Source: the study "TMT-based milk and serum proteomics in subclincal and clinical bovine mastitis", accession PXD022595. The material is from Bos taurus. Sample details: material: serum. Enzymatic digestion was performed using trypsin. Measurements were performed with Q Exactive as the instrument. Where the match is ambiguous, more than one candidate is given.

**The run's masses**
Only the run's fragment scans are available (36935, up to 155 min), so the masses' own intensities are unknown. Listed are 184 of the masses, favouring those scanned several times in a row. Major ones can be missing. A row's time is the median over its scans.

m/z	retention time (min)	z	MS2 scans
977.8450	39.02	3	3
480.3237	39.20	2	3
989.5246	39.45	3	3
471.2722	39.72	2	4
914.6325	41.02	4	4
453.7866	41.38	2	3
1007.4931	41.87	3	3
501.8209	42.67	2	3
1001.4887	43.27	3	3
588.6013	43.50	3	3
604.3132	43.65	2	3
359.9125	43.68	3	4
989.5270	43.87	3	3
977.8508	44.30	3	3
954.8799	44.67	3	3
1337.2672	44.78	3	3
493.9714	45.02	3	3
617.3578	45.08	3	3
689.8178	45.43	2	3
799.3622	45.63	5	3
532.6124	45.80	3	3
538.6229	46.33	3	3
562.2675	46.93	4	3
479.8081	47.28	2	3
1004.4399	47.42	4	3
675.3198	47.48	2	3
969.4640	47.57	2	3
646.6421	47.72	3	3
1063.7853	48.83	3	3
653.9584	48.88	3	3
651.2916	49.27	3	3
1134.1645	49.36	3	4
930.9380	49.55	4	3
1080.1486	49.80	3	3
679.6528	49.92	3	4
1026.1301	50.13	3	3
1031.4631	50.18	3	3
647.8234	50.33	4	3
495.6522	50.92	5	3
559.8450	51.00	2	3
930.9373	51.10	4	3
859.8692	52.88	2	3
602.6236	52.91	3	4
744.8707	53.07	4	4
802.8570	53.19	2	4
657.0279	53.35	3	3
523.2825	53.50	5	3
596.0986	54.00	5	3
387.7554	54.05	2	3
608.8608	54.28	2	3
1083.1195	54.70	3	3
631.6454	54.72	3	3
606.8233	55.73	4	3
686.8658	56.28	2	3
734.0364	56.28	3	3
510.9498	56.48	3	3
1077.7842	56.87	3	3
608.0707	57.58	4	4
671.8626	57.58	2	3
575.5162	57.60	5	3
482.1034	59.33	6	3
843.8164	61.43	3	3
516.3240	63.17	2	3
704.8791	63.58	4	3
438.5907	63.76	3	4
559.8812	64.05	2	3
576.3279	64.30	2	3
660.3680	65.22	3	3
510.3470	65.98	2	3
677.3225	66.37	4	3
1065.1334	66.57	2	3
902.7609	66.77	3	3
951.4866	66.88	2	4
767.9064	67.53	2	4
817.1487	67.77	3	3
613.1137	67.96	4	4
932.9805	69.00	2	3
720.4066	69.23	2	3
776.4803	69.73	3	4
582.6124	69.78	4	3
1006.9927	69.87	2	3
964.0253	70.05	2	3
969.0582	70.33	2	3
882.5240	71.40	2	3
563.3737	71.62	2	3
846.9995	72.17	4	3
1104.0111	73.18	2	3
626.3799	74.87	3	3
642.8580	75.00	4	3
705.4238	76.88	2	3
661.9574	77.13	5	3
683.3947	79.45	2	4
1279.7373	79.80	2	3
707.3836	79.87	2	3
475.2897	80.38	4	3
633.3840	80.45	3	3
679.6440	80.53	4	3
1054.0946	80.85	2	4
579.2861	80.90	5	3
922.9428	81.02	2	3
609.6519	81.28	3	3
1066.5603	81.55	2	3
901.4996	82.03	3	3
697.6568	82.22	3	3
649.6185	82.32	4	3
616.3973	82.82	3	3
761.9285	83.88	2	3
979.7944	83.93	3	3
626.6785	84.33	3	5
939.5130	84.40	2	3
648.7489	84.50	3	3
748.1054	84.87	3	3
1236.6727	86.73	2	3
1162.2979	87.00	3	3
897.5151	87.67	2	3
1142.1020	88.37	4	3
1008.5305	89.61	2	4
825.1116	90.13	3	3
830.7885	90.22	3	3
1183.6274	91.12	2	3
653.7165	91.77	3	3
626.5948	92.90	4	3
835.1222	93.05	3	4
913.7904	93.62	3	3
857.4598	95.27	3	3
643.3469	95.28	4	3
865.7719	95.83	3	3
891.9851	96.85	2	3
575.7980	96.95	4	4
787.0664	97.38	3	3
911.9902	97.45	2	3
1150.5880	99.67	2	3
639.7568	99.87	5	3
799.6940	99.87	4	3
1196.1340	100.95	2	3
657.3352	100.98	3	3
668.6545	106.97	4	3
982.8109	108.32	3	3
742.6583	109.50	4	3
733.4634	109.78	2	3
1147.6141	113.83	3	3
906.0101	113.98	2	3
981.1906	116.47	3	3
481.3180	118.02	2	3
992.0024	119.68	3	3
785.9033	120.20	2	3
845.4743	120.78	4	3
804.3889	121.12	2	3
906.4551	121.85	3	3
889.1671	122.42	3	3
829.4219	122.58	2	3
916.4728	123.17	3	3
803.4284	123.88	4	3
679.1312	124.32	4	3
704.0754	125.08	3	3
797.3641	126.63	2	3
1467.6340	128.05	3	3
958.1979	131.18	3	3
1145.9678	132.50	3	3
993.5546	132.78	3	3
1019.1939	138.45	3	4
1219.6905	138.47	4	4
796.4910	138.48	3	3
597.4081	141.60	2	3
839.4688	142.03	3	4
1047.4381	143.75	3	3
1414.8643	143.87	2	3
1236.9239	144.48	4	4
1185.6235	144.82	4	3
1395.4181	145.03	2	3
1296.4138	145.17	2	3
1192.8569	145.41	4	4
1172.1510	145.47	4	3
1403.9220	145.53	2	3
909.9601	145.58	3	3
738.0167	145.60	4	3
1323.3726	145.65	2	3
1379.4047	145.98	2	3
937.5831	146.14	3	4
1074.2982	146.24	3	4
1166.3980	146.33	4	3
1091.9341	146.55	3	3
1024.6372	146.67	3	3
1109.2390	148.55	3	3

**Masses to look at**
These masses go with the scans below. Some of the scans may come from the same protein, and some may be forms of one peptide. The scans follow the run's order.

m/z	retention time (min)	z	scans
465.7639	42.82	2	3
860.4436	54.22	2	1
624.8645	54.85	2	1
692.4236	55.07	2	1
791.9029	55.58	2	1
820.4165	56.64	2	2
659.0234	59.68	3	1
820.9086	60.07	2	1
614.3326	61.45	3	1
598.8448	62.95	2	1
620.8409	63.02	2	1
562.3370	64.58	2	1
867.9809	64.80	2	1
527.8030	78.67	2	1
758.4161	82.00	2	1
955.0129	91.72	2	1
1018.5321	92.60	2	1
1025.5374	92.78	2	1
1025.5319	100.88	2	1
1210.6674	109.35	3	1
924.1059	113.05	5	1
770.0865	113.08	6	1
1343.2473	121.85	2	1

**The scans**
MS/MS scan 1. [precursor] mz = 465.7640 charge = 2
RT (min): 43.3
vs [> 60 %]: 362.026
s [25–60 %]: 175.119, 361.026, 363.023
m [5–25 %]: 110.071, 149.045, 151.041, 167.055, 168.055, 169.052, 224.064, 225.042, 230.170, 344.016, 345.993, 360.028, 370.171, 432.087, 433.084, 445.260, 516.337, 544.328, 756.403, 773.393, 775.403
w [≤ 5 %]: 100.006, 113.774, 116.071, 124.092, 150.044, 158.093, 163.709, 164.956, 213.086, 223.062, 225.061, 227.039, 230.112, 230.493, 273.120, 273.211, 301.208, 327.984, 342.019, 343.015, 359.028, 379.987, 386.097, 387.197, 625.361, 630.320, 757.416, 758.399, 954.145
Matched peaks:
175.12: y1 +R
387.20: y3 +PD
630.32: y6 +SGV
301.21: b1 +(tmt)-A
445.26: b3 +SG
544.33: b4 +V
756.40: b6 +PD
158.09: y1-NH3
273.12: y2-NH3
370.17: y3-NH3
273.21: a1
516.34: a4
230.17: cleaved tag
Candidates, best first:
1. (tmt)-ASGVPDR (0.60)
Protein: IGL@ protein (IGL@, Q3T101), if the peptide is right

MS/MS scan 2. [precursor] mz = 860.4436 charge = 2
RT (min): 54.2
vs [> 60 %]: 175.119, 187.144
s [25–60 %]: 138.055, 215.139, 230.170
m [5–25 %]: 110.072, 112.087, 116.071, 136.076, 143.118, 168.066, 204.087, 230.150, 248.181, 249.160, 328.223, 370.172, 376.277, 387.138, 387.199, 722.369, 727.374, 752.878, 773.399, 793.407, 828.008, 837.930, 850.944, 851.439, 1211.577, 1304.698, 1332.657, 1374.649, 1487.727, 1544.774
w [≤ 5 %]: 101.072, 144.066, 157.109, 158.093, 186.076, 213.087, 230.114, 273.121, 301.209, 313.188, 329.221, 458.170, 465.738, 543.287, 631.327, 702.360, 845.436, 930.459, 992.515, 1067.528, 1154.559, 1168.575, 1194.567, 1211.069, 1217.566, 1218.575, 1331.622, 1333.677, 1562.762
Matched peaks:
175.12: y1 +R
387.20: y3 +PD
543.29: y5 +GV
727.37: y7 +PS
215.14: b2 +TI
328.22: b3 +I
1333.68: b13
157.11: y1-H2O
158.09: y1-NH3
273.12: y2-NH3
370.17: y3-NH3
1154.56: y11-H2O
1211.58: y12-H2O
1374.65: y13-H2O
1487.73: y14-H2O
187.14: a2
851.44: precursor-H2O++
213.09: internal PD
112.09: Imm-R-NH3
136.08: Imm-Y
Candidates, best first:
1. TIIYGDSSRPSGVPDR (0.45)
Protein: a variant or close relative of IGL@ protein (IGL@, Q3T101), if the peptide is right

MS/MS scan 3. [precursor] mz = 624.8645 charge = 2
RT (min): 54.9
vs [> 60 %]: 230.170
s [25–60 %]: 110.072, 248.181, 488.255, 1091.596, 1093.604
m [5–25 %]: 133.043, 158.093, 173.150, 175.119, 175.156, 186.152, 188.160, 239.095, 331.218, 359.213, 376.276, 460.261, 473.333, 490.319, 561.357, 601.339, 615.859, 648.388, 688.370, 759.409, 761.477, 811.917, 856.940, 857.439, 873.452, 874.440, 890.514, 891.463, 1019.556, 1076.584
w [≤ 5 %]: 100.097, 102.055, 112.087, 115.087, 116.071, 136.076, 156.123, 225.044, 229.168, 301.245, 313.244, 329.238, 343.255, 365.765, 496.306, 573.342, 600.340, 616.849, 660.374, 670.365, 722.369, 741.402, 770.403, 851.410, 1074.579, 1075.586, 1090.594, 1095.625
Matched peaks:
376.28: y1 +K(tmt)
490.32: y2 +N
561.36: y3 +A
648.39: y4 +S
761.48: y5 +L
890.51: y6 +E
359.21: b1 +(tmt)-E
488.26: b2 +E
601.34: b3 +L
688.37: b4 +S
759.41: b5 +A
873.45: b6 +N
670.37: b4-H2O
741.40: b5-H2O
331.22: a1
460.26: a2
573.34: a3
660.37: a4
615.86: precursor-H2O++
102.06: Imm-E
230.17: cleaved tag
Candidates, best first:
1. (tmt)-EELSANK(tmt) (0.99)
Protein: a variant or close relative of IGL@ protein (IGL@, Q3T101)

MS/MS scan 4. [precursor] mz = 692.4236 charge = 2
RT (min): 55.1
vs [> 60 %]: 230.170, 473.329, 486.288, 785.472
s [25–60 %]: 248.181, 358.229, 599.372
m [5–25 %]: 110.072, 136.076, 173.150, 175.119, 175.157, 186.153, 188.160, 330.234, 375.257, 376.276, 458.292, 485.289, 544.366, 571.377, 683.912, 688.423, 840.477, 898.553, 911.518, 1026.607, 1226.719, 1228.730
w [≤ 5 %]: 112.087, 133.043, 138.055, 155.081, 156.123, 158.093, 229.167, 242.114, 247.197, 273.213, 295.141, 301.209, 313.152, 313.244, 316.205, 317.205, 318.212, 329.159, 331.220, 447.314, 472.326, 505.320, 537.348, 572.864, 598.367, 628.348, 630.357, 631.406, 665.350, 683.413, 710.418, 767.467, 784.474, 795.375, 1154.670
Matched peaks:
376.28: y1 +K(tmt)
473.33: y2 +P
544.37: y3 +A
631.41: y4 +S
316.21: y4++
688.42: y5 +G
785.47: y6 +P
898.55: y7 +I
1026.61: y8 +Q
358.23: b1 +(tmt)-Q
486.29: b2 +Q
599.37: b3 +I
840.48: b6 +PGS
911.52: b7 +A
767.47: y6-H2O
330.23: a1
458.29: a2
571.38: a3
683.41: precursor-H2O++
683.91: precursor-NH3++
155.08: internal PG
242.11: internal PGS
313.15: internal PGSA
230.17: cleaved tag
Candidates, best first:
1. (tmt)-QQIPGSAPK(tmt) (0.98)
Protein: a variant or close relative of IGL@ protein (IGL@, Q3T101)

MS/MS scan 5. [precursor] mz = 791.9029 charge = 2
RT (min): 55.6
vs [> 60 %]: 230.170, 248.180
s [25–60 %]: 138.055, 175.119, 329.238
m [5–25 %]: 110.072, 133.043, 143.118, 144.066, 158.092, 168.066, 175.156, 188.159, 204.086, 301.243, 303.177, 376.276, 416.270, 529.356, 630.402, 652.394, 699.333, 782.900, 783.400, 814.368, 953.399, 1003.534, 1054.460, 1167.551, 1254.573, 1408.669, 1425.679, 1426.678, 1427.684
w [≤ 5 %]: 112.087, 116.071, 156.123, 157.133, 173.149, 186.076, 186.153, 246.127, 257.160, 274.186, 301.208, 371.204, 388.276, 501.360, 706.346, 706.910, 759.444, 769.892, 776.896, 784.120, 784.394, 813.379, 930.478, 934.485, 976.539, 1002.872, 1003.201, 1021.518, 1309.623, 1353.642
Matched peaks:
175.12: y1 +R
706.35: y7
953.40: y10 +CSG
1054.46: y11 +T
1167.55: y12 +I
1254.57: y13 +S
329.24: b1 +(tmt)-V
416.27: b2 +S
529.36: b3 +I
630.40: b4 +T
158.09: y1-NH3
301.24: a1
388.28: a2
501.36: a3
782.90: precursor-H2O++
783.40: precursor-NH3++
112.09: Imm-R-NH3
230.17: cleaved tag
Candidates, best first:
1. (tmt)-VSITCSGSSSNVGR (0.50)
2. (tmt)-VSITCSGSSSNGVR (0.25)
The order of two neighbouring residues is in doubt.
Protein: Ig-like domain-containing protein (A0A3Q1LWV8), if the peptide is right

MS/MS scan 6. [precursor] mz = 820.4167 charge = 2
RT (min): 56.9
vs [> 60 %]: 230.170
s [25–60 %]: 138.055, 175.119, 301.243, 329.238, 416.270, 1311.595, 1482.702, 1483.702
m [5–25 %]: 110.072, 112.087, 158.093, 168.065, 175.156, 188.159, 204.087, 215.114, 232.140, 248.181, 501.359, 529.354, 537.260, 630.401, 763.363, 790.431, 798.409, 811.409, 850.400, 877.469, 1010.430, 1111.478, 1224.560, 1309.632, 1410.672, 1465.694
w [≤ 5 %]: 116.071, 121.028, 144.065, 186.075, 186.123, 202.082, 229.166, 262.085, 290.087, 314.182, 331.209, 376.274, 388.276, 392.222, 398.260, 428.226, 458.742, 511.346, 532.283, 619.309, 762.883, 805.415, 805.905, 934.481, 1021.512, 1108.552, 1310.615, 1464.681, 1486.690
Matched peaks:
175.12: y1 +R
232.14: y2 +G
331.21: y3 +V
532.28: y5 +SN
619.31: y6 +S
763.36: y8 +GS
850.40: y9 +S
1010.43: y10 +C(cam)
1111.48: y11 +T
1224.56: y12 +I
1311.60: y13 +S
329.24: b1 +(tmt)-V
416.27: b2 +S
529.35: b3 +I
630.40: b4 +T
790.43: b5 +C(cam)
877.47: b6 +S
934.48: b7 +G
1021.51: b8 +S
1108.55: b9 +S
1309.63: b11 +SN
158.09: y1-NH3
215.11: y2-NH3
314.18: y3-NH3
428.23: y4-NH3
398.26: b2-H2O
511.35: b3-H2O
301.24: a1
388.28: a2
501.36: a3
811.41: precursor-H2O++
202.08: internal SN
262.09: internal TC(cam)
112.09: Imm-R-NH3
230.17: cleaved tag
Candidates, best first:
1. (tmt)-VSITC(cam)SGSSSNVGR (0.99)
Protein: Ig-like domain-containing protein (A0A3Q1LWV8)

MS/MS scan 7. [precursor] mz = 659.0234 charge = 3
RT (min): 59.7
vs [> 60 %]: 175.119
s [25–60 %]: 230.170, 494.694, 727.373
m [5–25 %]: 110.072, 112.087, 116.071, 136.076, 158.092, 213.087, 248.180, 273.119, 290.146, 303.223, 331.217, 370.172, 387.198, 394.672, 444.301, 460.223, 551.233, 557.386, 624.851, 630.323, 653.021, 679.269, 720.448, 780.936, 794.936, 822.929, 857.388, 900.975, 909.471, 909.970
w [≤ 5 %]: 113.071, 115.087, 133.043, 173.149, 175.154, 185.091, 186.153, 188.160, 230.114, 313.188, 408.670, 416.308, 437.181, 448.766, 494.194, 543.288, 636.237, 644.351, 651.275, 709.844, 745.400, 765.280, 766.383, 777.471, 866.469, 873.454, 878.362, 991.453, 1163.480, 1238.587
Matched peaks:
175.12: y1 +R
290.15: y2 +D
387.20: y3 +P
543.29: y5 +GV
630.32: y6 +S
727.37: y7 +P
709.84: y13++
766.38: y14++ +I
822.93: y15++ +I
331.22: b1 +(tmt)-T
444.30: b2 +I
557.39: b3 +I
720.45: b4 +Y
777.47: b5 +G
624.85: b9++
745.40: b12++ +PSG
794.94: b13++ +V
900.98: b15++ +PD
158.09: y1-NH3
273.12: y2-NH3
370.17: y3-NH3
1238.59: y12-NH3
303.22: a1
416.31: a2
653.02: precursor-H2O+++
185.09: internal PS
213.09: internal PD
112.09: Imm-R-NH3
136.08: Imm-Y
230.17: cleaved tag
Candidates, best first:
1. (tmt)-TIIYGNNSRPSGVPDR (0.99)
Protein: a variant or close relative of IGL@ protein (IGL@, Q3T101)

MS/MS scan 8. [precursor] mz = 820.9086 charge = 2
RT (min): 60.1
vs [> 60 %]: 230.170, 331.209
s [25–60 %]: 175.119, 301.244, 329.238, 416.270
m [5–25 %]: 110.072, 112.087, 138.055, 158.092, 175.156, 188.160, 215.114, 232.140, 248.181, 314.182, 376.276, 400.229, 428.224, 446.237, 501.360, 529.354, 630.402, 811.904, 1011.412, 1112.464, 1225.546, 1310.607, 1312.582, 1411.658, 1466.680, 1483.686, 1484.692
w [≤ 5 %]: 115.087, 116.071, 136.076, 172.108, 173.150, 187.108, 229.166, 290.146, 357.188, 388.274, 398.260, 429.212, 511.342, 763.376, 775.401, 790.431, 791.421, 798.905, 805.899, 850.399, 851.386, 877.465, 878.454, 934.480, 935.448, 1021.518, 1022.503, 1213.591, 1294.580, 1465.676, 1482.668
Compared with scan 6, the neutral mass is about 0.98 Da heavier. Recurring here: scan 6's b4, b5, b6, b7, b8, y1, y2 and y3. Moved by the same mass: that scan's b11 to 1310.61, y9 to 851.39, y10 to 1011.41, y11 to 1112.46, y12 to 1225.55.
Matched peaks:
175.12: y1 +R
232.14: y2 +G
331.21: y3 +V
446.24: y4 +N(deam)
851.39: y9
1011.41: y10 +C(cam)
1112.46: y11 +T
1225.55: y12 +I
1312.58: y13 +S
329.24: b1 +(tmt)-V
416.27: b2 +S
529.35: b3 +I
630.40: b4 +T
790.43: b5 +C(cam)
877.47: b6 +S
934.48: b7 +G
1021.52: b8 +S
1310.61: b11 +SSN(deam)
158.09: y1-NH3
215.11: y2-NH3
314.18: y3-NH3
428.22: y4-H2O
429.21: y4-NH3
1294.58: y13-H2O
398.26: b2-H2O
511.34: b3-H2O
301.24: a1
388.27: a2
501.36: a3
811.90: precursor-H2O++
112.09: Imm-R-NH3
230.17: cleaved tag
Candidates, best first:
1. (tmt)-VSITC(cam)SGSSSN(deam)VGR (0.99)
Protein: Ig-like domain-containing protein (A0A3Q1LWV8)

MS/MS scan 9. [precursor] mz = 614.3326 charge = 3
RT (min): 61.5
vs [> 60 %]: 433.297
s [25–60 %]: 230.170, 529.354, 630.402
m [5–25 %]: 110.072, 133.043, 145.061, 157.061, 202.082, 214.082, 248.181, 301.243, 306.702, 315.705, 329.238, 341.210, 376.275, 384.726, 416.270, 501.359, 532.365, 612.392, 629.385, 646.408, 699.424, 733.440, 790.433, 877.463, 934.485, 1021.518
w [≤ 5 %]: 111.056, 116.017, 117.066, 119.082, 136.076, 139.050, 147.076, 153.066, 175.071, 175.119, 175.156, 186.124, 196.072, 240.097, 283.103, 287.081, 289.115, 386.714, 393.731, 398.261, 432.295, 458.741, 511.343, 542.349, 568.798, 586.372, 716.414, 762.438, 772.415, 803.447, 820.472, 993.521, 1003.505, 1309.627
Matched peaks:
376.28: y1 +K(tmt)
433.30: y2 +G
532.37: y3 +V
646.41: y4 +N
733.44: y5 +S
820.47: y6 +S
329.24: b1 +(tmt)-V
416.27: b2 +S
529.35: b3 +I
630.40: b4 +T
790.43: b5 +C(cam)
877.46: b6 +S
934.49: b7 +G
1021.52: b8 +S
1309.63: b11 +SSN
629.39: y4-NH3
716.41: y5-NH3
803.45: y6-NH3
398.26: b2-H2O
511.34: b3-H2O
612.39: b4-H2O
772.42: b5-H2O
1003.51: b8-H2O
301.24: a1
501.36: a3
762.44: a5
993.52: a8
117.07: internal SG-CO
145.06: internal SG
147.08: internal SS-CO
157.06: internal SS-H2O
175.07: internal SS
202.08: internal SN
289.12: internal SSN
133.04: Imm-C(cam)
230.17: cleaved tag
Candidates, best first:
1. (tmt)-VSITC(cam)SGSSSNVGK(tmt) (0.99)
Protein: a variant or close relative of IGL@ protein (IGL@, Q3T101)

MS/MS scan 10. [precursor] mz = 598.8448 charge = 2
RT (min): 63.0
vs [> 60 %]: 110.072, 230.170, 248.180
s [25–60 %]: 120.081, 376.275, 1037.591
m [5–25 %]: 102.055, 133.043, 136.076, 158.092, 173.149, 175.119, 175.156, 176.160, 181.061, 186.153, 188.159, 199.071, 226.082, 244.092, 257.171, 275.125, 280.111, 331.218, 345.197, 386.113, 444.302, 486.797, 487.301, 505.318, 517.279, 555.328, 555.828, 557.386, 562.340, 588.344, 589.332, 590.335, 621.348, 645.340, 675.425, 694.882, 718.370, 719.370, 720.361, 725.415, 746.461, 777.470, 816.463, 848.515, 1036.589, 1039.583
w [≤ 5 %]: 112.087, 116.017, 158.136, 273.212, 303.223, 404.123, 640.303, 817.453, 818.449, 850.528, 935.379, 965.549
Matched peaks:
175.12: y1 +R
640.30: y6
331.22: b1 +(tmt)-T
444.30: b2 +I
557.39: b3 +I
777.47: b5 +YG
965.55: b7 +ST
158.09: y1-NH3
303.22: a1
590.34: precursor-NH3++
112.09: Imm-R-NH3
136.08: Imm-Y
230.17: cleaved tag
Candidates, best first:
1. (tmt)-TIIYGSTGR (0.80)
Protein: a variant or close relative of IGL@ protein (IGL@, Q3T101), if the peptide is right

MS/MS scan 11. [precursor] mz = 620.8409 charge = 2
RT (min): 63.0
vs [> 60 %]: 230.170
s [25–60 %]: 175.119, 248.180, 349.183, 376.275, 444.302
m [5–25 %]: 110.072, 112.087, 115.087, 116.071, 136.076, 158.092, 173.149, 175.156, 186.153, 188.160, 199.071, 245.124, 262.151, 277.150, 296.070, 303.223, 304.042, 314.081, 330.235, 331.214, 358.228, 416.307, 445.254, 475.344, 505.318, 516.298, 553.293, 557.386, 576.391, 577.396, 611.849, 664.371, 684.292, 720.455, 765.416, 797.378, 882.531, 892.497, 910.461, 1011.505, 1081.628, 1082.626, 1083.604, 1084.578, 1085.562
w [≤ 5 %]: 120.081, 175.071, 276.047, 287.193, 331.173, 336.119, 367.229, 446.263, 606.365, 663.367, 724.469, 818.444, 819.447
Matched peaks:
175.12: y1 +R
262.15: y2 +S
349.18: y3 +S
684.29: y6 +YGD
797.38: y7 +I
910.46: y8 +I
331.21: b1 +(tmt)-T
444.30: b2 +I
557.39: b3 +I
720.46: b4 +Y
892.50: b6 +GD
158.09: y1-NH3
245.12: y2-NH3
331.17: y3-H2O
303.22: a1
416.31: a2
336.12: internal YGD
112.09: Imm-R-NH3
136.08: Imm-Y
230.17: cleaved tag
Candidates, best first:
1. (tmt)-TIIYGDSSR (0.99)
Protein: a variant or close relative of IGL@ protein (IGL@, Q3T101)

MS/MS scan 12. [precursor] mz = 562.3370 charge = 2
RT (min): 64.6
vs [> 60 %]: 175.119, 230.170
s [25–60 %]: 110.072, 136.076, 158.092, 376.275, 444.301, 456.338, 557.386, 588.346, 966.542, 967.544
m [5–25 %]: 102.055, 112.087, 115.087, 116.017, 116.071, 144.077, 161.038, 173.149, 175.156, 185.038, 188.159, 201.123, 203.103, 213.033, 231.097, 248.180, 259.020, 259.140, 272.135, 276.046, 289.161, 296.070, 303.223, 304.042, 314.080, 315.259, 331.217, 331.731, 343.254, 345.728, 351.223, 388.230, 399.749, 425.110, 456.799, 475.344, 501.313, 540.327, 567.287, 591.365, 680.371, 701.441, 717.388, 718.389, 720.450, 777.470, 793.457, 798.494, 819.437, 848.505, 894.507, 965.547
Matched peaks:
175.12: y1 +R
567.29: y5
680.37: y6 +I
793.46: y7 +L
331.22: b1 +(tmt)-T
444.30: b2 +L
557.39: b3 +I
720.45: b4 +Y
777.47: b5 +G
848.51: b6 +A
158.09: y1-NH3
259.14: y2-NH3
388.23: y7-H2O++
303.22: a1
112.09: Imm-R-NH3
136.08: Imm-Y
230.17: cleaved tag
Candidates, best first:
1. (tmt)-TLIYGATR (0.99)
Protein: a variant or close relative of IGL@ protein (IGL@, Q3T101)

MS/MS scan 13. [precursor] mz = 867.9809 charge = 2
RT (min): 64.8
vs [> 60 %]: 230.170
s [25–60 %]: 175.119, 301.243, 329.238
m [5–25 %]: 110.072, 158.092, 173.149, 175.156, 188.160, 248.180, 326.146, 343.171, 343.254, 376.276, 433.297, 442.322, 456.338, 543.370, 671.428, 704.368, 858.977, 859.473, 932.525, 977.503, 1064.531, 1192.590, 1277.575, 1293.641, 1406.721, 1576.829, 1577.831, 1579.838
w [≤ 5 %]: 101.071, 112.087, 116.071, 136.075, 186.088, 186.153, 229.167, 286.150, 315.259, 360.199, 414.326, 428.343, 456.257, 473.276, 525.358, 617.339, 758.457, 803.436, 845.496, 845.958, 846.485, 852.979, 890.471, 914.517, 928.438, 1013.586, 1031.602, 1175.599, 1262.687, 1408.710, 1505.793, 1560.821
Matched peaks:
175.12: y1 +R
360.20: y3 +GQ
617.34: y6 +GSL
704.37: y7 +S
803.44: y8 +V
890.47: y9 +S
977.50: y10 +S
1064.53: y11 +S
1192.59: y12 +Q
1293.64: y13 +T
1406.72: y14 +L
329.24: b1 +(tmt)-V
442.32: b2 +L
543.37: b3 +T
671.43: b4 +Q
758.46: b5 +S
845.50: b6 +S
932.53: b7 +S
1031.60: b8 +V
1262.69: b11 +SGS
158.09: y1-NH3
286.15: y2-NH3
343.17: y3-NH3
456.26: y4-NH3
525.36: b3-H2O
914.52: b7-H2O
1013.59: b8-H2O
301.24: a1
414.33: a2
858.98: precursor-H2O++
859.47: precursor-NH3++
186.09: internal GQ
101.07: Imm-Q
112.09: Imm-R-NH3
230.17: cleaved tag
Candidates, best first:
1. (tmt)-VLTQSSSVSGSLGQR (0.99)
Protein: a variant or close relative of IGL@ protein (IGL@, Q3T101)

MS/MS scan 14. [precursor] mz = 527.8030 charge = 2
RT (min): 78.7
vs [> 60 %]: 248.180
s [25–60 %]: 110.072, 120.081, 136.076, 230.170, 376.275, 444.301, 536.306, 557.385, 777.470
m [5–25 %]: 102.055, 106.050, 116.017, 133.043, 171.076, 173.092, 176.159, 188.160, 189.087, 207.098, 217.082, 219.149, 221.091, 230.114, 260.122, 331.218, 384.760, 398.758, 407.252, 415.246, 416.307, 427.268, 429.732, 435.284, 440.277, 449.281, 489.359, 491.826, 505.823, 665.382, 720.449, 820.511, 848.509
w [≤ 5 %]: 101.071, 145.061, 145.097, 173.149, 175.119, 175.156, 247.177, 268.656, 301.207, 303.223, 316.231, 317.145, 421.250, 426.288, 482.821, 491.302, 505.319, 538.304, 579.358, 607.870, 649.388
Matched peaks:
106.05: y1 +S
207.10: y2 +T
331.22: b1 +(tmt)-T
444.30: b2 +L
557.39: b3 +I
720.45: b4 +Y
777.47: b5 +G
848.51: b6 +A
189.09: y2-H2O
260.12: y3-H2O
317.15: y4-H2O
426.29: b2-H2O
303.22: a1
416.31: a2
820.51: a6
230.11: internal GAT
136.08: Imm-Y
230.17: cleaved tag
Candidates, best first:
1. (tmt)-TLIYGATS (0.99)
Protein: Ig-like domain-containing protein (A0A3Q1LWV8)

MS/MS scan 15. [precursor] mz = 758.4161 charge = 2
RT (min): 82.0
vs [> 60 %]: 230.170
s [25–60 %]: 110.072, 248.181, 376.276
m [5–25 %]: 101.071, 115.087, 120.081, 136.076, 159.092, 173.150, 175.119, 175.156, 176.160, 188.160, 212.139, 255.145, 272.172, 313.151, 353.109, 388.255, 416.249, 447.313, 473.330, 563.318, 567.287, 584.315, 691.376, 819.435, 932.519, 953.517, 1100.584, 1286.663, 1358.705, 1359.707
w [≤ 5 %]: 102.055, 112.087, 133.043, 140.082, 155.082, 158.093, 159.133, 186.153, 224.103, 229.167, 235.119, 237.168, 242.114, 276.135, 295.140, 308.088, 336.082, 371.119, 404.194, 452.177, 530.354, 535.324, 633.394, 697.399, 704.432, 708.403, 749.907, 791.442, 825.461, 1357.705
Matched peaks:
175.12: y1 +R
272.17: y2 +P
584.32: y6
697.40: y7 +I
825.46: y8 +Q
953.52: y9 +Q
1100.58: y10 +F
416.25: b1 +(tmt)-W
563.32: b2 +F
691.38: b3 +Q
819.44: b4 +Q
932.52: b5 +I
158.09: y1-NH3
255.15: y2-NH3
567.29: y6-NH3
388.26: a1
535.32: a2
791.44: a4
749.91: precursor-NH3++
224.10: internal PGS-H2O
242.11: internal PGS
313.15: internal PGSA
404.19: internal FQQ
101.07: Imm-Q
112.09: Imm-R-NH3
120.08: Imm-F
159.09: Imm-W
230.17: cleaved tag
Candidates, best first:
1. (tmt)-WFQQIPGSAPR (0.99)
Protein: Ig-like domain-containing protein (A0A3Q1LWV8)

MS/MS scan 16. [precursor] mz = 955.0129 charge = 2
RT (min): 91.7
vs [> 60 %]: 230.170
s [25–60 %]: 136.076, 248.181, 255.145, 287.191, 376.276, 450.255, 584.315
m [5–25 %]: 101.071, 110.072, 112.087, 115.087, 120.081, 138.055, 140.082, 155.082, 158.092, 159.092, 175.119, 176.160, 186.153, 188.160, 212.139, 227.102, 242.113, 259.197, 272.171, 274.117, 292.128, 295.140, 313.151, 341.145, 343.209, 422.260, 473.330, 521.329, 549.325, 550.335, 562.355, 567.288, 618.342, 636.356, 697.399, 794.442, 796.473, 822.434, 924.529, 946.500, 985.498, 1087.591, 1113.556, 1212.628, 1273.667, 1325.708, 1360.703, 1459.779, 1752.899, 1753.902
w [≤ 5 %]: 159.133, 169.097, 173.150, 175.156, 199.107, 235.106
Matched peaks:
175.12: y1 +R
272.17: y2 +P
343.21: y3 +A
584.32: y6 +PGS
697.40: y7 +I
796.47: y8 +V
924.53: y9 +Q
1087.59: y10 +Y
1273.67: y11 +W
1360.70: y12 +S
1459.78: y13 +V
287.19: b1 +(tmt)-G
450.26: b2 +Y
549.33: b3 +V
636.36: b4 +S
822.43: b5 +W
985.50: b6 +Y
1113.56: b7 +Q
1212.63: b8 +V
1325.71: b9 +I
158.09: y1-NH3
255.15: y2-NH3
567.29: y6-NH3
618.34: b4-H2O
259.20: a1
422.26: a2
521.33: a3
794.44: a5
946.50: precursor-NH3++
155.08: internal PG
169.10: internal AP
242.11: internal PGS
274.12: internal SW
292.13: internal YQ
313.15: internal PGSA
101.07: Imm-Q
112.09: Imm-R-NH3
136.08: Imm-Y
159.09: Imm-W
230.17: cleaved tag
Candidates, best first:
1. (tmt)-GYVSWYQVIPGSAPR (0.99)
Protein: a variant or close relative of IGL@ protein (IGL@, Q3T101)

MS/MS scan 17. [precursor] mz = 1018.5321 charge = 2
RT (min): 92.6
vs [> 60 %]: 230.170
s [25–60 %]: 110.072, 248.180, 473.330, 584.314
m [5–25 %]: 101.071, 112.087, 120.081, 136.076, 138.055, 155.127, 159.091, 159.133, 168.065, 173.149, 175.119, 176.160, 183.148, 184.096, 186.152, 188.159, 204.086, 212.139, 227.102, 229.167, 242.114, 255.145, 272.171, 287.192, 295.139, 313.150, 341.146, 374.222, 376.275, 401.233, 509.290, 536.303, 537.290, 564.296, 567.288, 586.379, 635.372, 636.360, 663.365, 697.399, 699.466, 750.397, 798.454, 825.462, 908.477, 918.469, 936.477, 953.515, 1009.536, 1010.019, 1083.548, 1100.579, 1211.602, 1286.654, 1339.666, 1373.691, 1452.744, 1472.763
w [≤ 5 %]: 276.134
Relative to scan 15, the neutral mass is about 520.23 Da heavier. The peaks in common include scan 15's y1, y2, y6, y7, y8, y9 and y10. Moved by the same mass: scan 15's b1 to 936.48 (b6 here), b2 to 1083.55 (b7 here), b3 to 1211.60 (b8 here), b4 to 1339.67 (b9 here), b5 to 1452.74 (b10 here).
Matched peaks:
175.12: y1 +R
272.17: y2 +P
584.31: y6
697.40: y7 +I
825.46: y8 +Q
953.52: y9 +Q
1100.58: y10 +F
1286.65: y11 +W
1373.69: y12 +S
1472.76: y13 +V
287.19: b1 +(tmt)-G
401.23: b2 +N
564.30: b3 +Y
663.37: b4 +V
750.40: b5 +S
936.48: b6 +W
1083.55: b7 +F
1211.60: b8 +Q
1339.67: b9 +Q
1452.74: b10 +I
255.15: y2-NH3
567.29: y6-NH3
918.47: b6-H2O
536.30: a3
635.37: a4
908.48: a6
1010.02: precursor-NH3++
242.11: internal PGS
276.13: internal FQ
313.15: internal PGSA
101.07: Imm-Q
112.09: Imm-R-NH3
120.08: Imm-F
136.08: Imm-Y
159.09: Imm-W
230.17: cleaved tag
Candidates, best first:
1. (tmt)-GNYVSWFQQIPGSAPR (0.99)
Protein: a variant or close relative of IGL@ protein (IGL@, Q3T101)

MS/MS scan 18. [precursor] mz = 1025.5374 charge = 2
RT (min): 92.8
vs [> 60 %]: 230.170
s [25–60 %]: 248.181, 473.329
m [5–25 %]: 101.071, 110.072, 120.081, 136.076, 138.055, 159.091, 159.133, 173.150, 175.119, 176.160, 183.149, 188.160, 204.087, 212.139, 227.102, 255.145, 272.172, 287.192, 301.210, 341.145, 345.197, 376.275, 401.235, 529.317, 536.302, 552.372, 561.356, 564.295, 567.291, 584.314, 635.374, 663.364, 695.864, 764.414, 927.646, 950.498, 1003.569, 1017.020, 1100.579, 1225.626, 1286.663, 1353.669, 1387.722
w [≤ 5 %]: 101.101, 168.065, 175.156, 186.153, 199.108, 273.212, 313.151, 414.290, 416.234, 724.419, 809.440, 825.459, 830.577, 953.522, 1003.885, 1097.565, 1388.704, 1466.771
Relative to scan 15, this peptide measures about 534.24 Da heavier. Recurring here: that scan's y1, y2, y6, y8, y9 and y10. Moved by the same mass: scan 15's b1 to 950.50 (b6 here), b2 to 1097.57 (b7 here), b3 to 1225.63 (b8 here), b4 to 1353.67 (b9 here), b5 to 1466.77 (b10 here).
Matched peaks:
175.12: y1 +R
272.17: y2 +P
584.31: y6
825.46: y8 +QI
953.52: y9 +Q
1100.58: y10 +F
1286.66: y11 +W
1387.72: y12 +T
287.19: b1 +(tmt)-G
401.24: b2 +N
564.30: b3 +Y
663.36: b4 +V
764.41: b5 +T
950.50: b6 +W
1097.57: b7 +F
1225.63: b8 +Q
1353.67: b9 +Q
1466.77: b10 +I
255.15: y2-NH3
567.29: y6-NH3
536.30: a3
635.37: a4
1017.02: precursor-NH3++
313.15: internal PGSA
101.07: Imm-Q
120.08: Imm-F
136.08: Imm-Y
159.09: Imm-W
230.17: cleaved tag
Candidates, best first:
1. (tmt)-GNYVTWFQQIPGSAPR (0.99)
Protein: a variant or close relative of IGL@ protein (IGL@, Q3T101)

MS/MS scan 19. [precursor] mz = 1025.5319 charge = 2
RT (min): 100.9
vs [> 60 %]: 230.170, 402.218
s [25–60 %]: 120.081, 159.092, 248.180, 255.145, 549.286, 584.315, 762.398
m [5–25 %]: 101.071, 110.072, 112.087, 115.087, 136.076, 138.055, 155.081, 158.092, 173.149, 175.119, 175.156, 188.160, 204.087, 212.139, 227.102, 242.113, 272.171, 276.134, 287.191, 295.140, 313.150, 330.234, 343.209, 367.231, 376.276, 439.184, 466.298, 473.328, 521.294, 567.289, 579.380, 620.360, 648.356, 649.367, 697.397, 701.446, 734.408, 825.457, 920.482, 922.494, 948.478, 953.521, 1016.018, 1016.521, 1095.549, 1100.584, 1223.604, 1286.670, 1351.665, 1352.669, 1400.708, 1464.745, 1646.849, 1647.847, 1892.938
Same precursor as scan 18, but 8 min later. Shared peaks include that scan's b1, y1, y2, y6, y8, y9, y10 and y11.
Matched peaks:
175.12: y1 +R
272.17: y2 +P
343.21: y3 +A
584.32: y6 +PGS
697.40: y7 +I
825.46: y8 +Q
953.52: y9 +Q
1100.58: y10 +F
1286.67: y11 +W
287.19: b1 +(tmt)-G
158.09: y1-NH3
255.15: y2-NH3
567.29: y6-NH3
242.11: internal PGS
313.15: internal PGSA
101.07: Imm-Q
112.09: Imm-R-NH3
120.08: Imm-F
136.08: Imm-Y
159.09: Imm-W
230.17: cleaved tag
Candidates, best first:
1. (tmt)-GNYVTWFQQIPGSAPR (0.90)
Protein: a variant or close relative of IGL@ protein (IGL@, Q3T101)

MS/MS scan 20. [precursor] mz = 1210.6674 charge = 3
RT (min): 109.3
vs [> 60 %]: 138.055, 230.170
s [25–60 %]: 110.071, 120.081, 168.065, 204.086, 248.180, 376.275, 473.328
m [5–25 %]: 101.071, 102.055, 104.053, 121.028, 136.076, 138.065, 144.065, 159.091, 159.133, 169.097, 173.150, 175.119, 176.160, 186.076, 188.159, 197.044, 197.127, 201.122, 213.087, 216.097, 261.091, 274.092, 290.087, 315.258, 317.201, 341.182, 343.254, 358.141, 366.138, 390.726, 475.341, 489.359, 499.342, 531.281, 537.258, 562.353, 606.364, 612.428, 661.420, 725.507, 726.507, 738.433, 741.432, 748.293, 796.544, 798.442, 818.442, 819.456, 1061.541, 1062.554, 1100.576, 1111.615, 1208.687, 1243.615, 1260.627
Matched peaks: nothing assigned
Candidates, best first: no reliable match

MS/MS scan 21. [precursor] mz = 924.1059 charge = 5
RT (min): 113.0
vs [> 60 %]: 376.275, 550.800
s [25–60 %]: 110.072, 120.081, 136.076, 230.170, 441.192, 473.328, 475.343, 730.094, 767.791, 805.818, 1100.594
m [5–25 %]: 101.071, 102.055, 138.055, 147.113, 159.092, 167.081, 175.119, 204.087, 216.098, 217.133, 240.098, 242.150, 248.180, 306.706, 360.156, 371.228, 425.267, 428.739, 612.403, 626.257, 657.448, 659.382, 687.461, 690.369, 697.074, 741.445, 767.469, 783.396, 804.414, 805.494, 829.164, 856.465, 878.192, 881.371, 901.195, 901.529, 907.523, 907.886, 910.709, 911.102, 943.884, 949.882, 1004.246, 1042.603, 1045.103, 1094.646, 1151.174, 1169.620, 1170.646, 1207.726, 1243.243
Matched peaks:
376.28: y1 +K(tmt)
475.34: y2 +V
612.40: y3 +H
306.71: y3++
856.47: y5 +ED
428.74: y5++
1100.59: y7 +PF
550.80: y7++
425.27: b3++ +(tmt)-FK(tmt)D
626.26: internal PFEDH
101.07: Imm-Q
102.06: Imm-E
110.07: Imm-H
120.08: Imm-F
136.08: Imm-Y
230.17: cleaved tag
Candidates, best first:
1. (tmt)-FK(tmt)DLGEEN(deam)FK(tmt)ALVLIAFAQYLQQC(cam)PFEDHVK(tmt) via the M+1 peak (0.35)
2. (tmt)-FK(tmt)DLGEENFK(tmt)ALVLIAFAQYLQ(deam)QC(cam)PFEDHVK(tmt) via the M+1 peak (0.05)
3. (tmt)-FK(tmt)DLGEENFK(tmt)ALVLIAFAQ(deam)YLQQC(cam)PFEDHVK(tmt) via the M+1 peak (0.05)
4. (tmt)-FK(tmt)DLGEENFK(tmt)ALVLIAFAQYLQQ(deam)C(cam)PFEDHVK(tmt) via the M+1 peak (0.05)
Protein: Albumin (ALB, P02768, Homo sapiens), a common contaminant, if the peptide is right

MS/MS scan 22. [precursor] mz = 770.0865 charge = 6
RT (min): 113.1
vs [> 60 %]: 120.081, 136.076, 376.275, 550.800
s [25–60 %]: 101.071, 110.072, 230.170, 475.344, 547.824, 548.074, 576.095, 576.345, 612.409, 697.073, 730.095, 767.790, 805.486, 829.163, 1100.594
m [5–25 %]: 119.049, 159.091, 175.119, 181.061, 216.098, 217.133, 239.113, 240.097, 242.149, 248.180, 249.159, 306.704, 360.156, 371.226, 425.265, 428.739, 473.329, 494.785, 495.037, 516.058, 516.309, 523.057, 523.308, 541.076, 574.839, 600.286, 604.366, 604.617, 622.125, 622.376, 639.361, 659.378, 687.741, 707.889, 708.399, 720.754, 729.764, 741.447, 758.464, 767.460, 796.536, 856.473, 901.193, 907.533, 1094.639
Matched peaks:
376.28: y1 +K(tmt)
475.34: y2 +V
612.41: y3 +H
306.70: y3++
856.47: y5 +ED
428.74: y5++
1100.59: y7 +PF
550.80: y7++
425.27: b3++ +(tmt)-FK(tmt)D
574.84: b6++ +LGE
639.36: b7++ +E
101.07: Imm-Q
110.07: Imm-H
120.08: Imm-F
136.08: Imm-Y
230.17: cleaved tag
Candidates, best first:
1. (tmt)-FK(tmt)DLGEEN(deam)FK(tmt)ALVLIAFAQYLQQC(cam)PFEDHVK(tmt) (0.45)
2. (tmt)-FK(tmt)DLGEENFK(tmt)ALVLIAFAQYLQQC(cam)PFEDHVK(tmt) via the M+1 peak (0.15)
3. (tmt)-FK(tmt)DLGEENFK(tmt)ALVLIAFAQYLQ(deam)QC(cam)PFEDHVK(tmt) (0.10)
4. (tmt)-FK(tmt)DLGEENFK(tmt)ALVLIAFAQ(deam)YLQQC(cam)PFEDHVK(tmt) (0.10)
The extra dalton could be deamidation or an isotope peak.
Protein: Albumin (ALB, P02768, Homo sapiens), a common contaminant, if the peptide is right

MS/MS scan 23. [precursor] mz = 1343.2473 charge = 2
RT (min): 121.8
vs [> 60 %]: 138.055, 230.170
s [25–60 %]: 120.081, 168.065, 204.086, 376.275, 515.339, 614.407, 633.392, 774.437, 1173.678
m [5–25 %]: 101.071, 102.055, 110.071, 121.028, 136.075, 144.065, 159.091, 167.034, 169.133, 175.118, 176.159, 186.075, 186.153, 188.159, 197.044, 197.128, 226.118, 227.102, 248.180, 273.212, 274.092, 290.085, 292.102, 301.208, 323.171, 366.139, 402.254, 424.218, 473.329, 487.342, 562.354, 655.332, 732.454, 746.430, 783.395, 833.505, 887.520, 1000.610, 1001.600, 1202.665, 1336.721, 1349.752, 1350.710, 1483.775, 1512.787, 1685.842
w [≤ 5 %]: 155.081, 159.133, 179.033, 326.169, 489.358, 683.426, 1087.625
Matched peaks:
376.28: y1 +K(tmt)
562.35: y2 +W
633.39: y3 +A
732.45: y4 +V
833.51: y5 +T
1173.68: y9
301.21: b1 +(tmt)-A
402.25: b2 +T
515.34: b3 +L
614.41: b4 +V
774.44: b5 +C(cam)
887.52: b6 +L
1000.61: b7 +I
1087.63: b8 +S
1202.67: b9 +D
1512.79: b11 +FY
1001.60: y7-H2O
273.21: a1
487.34: a3
155.08: internal PG
120.08: Imm-F
136.08: Imm-Y
159.09: Imm-W
230.17: cleaved tag
Candidates, best first:
1. (tmt)-ATLVC(cam)LISDFYPGSVTVAWK(tmt) (0.90)
Protein: a variant or close relative of IGL@ protein (IGL@, Q3T101)

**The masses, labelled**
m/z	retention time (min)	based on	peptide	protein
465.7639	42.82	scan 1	(tmt)-ASGVPDR (uncertain)	IGL@, if the peptide is right
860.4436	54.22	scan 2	TIIYGDSSRPSGVPDR (only a guess)	a variant or close relative of IGL@, if the peptide is right
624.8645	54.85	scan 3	(tmt)-EELSANK(tmt)	a variant or close relative of IGL@
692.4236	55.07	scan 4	(tmt)-QQIPGSAPK(tmt)	a variant or close relative of IGL@
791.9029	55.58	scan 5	(tmt)-VSITCSGSSSNVGR (only a guess)	Ig-like domain-containing protein (A0A3Q1LWV8), if the peptide is right
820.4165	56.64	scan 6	(tmt)-VSITC(cam)SGSSSNVGR	Ig-like domain-containing protein (A0A3Q1LWV8)
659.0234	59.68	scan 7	(tmt)-TIIYGNNSRPSGVPDR	a variant or close relative of IGL@
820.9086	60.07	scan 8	(tmt)-VSITC(cam)SGSSSN(deam)VGR	Ig-like domain-containing protein (A0A3Q1LWV8)
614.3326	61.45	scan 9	(tmt)-VSITC(cam)SGSSSNVGK(tmt)	a variant or close relative of IGL@
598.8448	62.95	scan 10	(tmt)-TIIYGSTGR (uncertain)	a variant or close relative of IGL@, if the peptide is right
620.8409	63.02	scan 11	(tmt)-TIIYGDSSR	a variant or close relative of IGL@
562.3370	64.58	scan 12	(tmt)-TLIYGATR	a variant or close relative of IGL@
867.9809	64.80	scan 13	(tmt)-VLTQSSSVSGSLGQR	a variant or close relative of IGL@
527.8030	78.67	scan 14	(tmt)-TLIYGATS	Ig-like domain-containing protein (A0A3Q1LWV8)
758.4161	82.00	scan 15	(tmt)-WFQQIPGSAPR	Ig-like domain-containing protein (A0A3Q1LWV8)
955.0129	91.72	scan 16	(tmt)-GYVSWYQVIPGSAPR	a variant or close relative of IGL@
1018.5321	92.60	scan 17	(tmt)-GNYVSWFQQIPGSAPR	a variant or close relative of IGL@
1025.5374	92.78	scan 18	(tmt)-GNYVTWFQQIPGSAPR	a variant or close relative of IGL@
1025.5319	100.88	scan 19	(tmt)-GNYVTWFQQIPGSAPR	a variant or close relative of IGL@
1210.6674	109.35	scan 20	not assigned	-
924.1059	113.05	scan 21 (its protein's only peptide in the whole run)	(tmt)-FK(tmt)DLGEEN(deam)FK(tmt)ALVLIAFAQYLQQC(cam)PFEDHVK(tmt) via the M+1 peak (only a guess)	ALB of Homo sapiens, a contaminant, if the peptide is right (rests on one peptide)
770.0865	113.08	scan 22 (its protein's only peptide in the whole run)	(tmt)-FK(tmt)DLGEEN(deam)FK(tmt)ALVLIAFAQYLQQC(cam)PFEDHVK(tmt) (only a guess)	ALB of Homo sapiens, a contaminant, if the peptide is right (rests on one peptide)
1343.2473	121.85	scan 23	(tmt)-ATLVC(cam)LISDFYPGSVTVAWK(tmt)	a variant or close relative of IGL@

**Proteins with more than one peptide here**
- Scans 3, 4, 7, 9, 11, 12, 13, 16, 17, 18, 19 and 23: 11 peptides of IGL@ protein (IGL@, Q3T101) or of its close relatives. Scans 1, 2 and 10 may belong here too.
- Scans 6, 8, 14 and 15: 3 peptides of Ig-like domain-containing protein (A0A3Q1LWV8). These scans cover residues 18-31 and 37-55 of its 103 residues. Scan 5 may belong here too.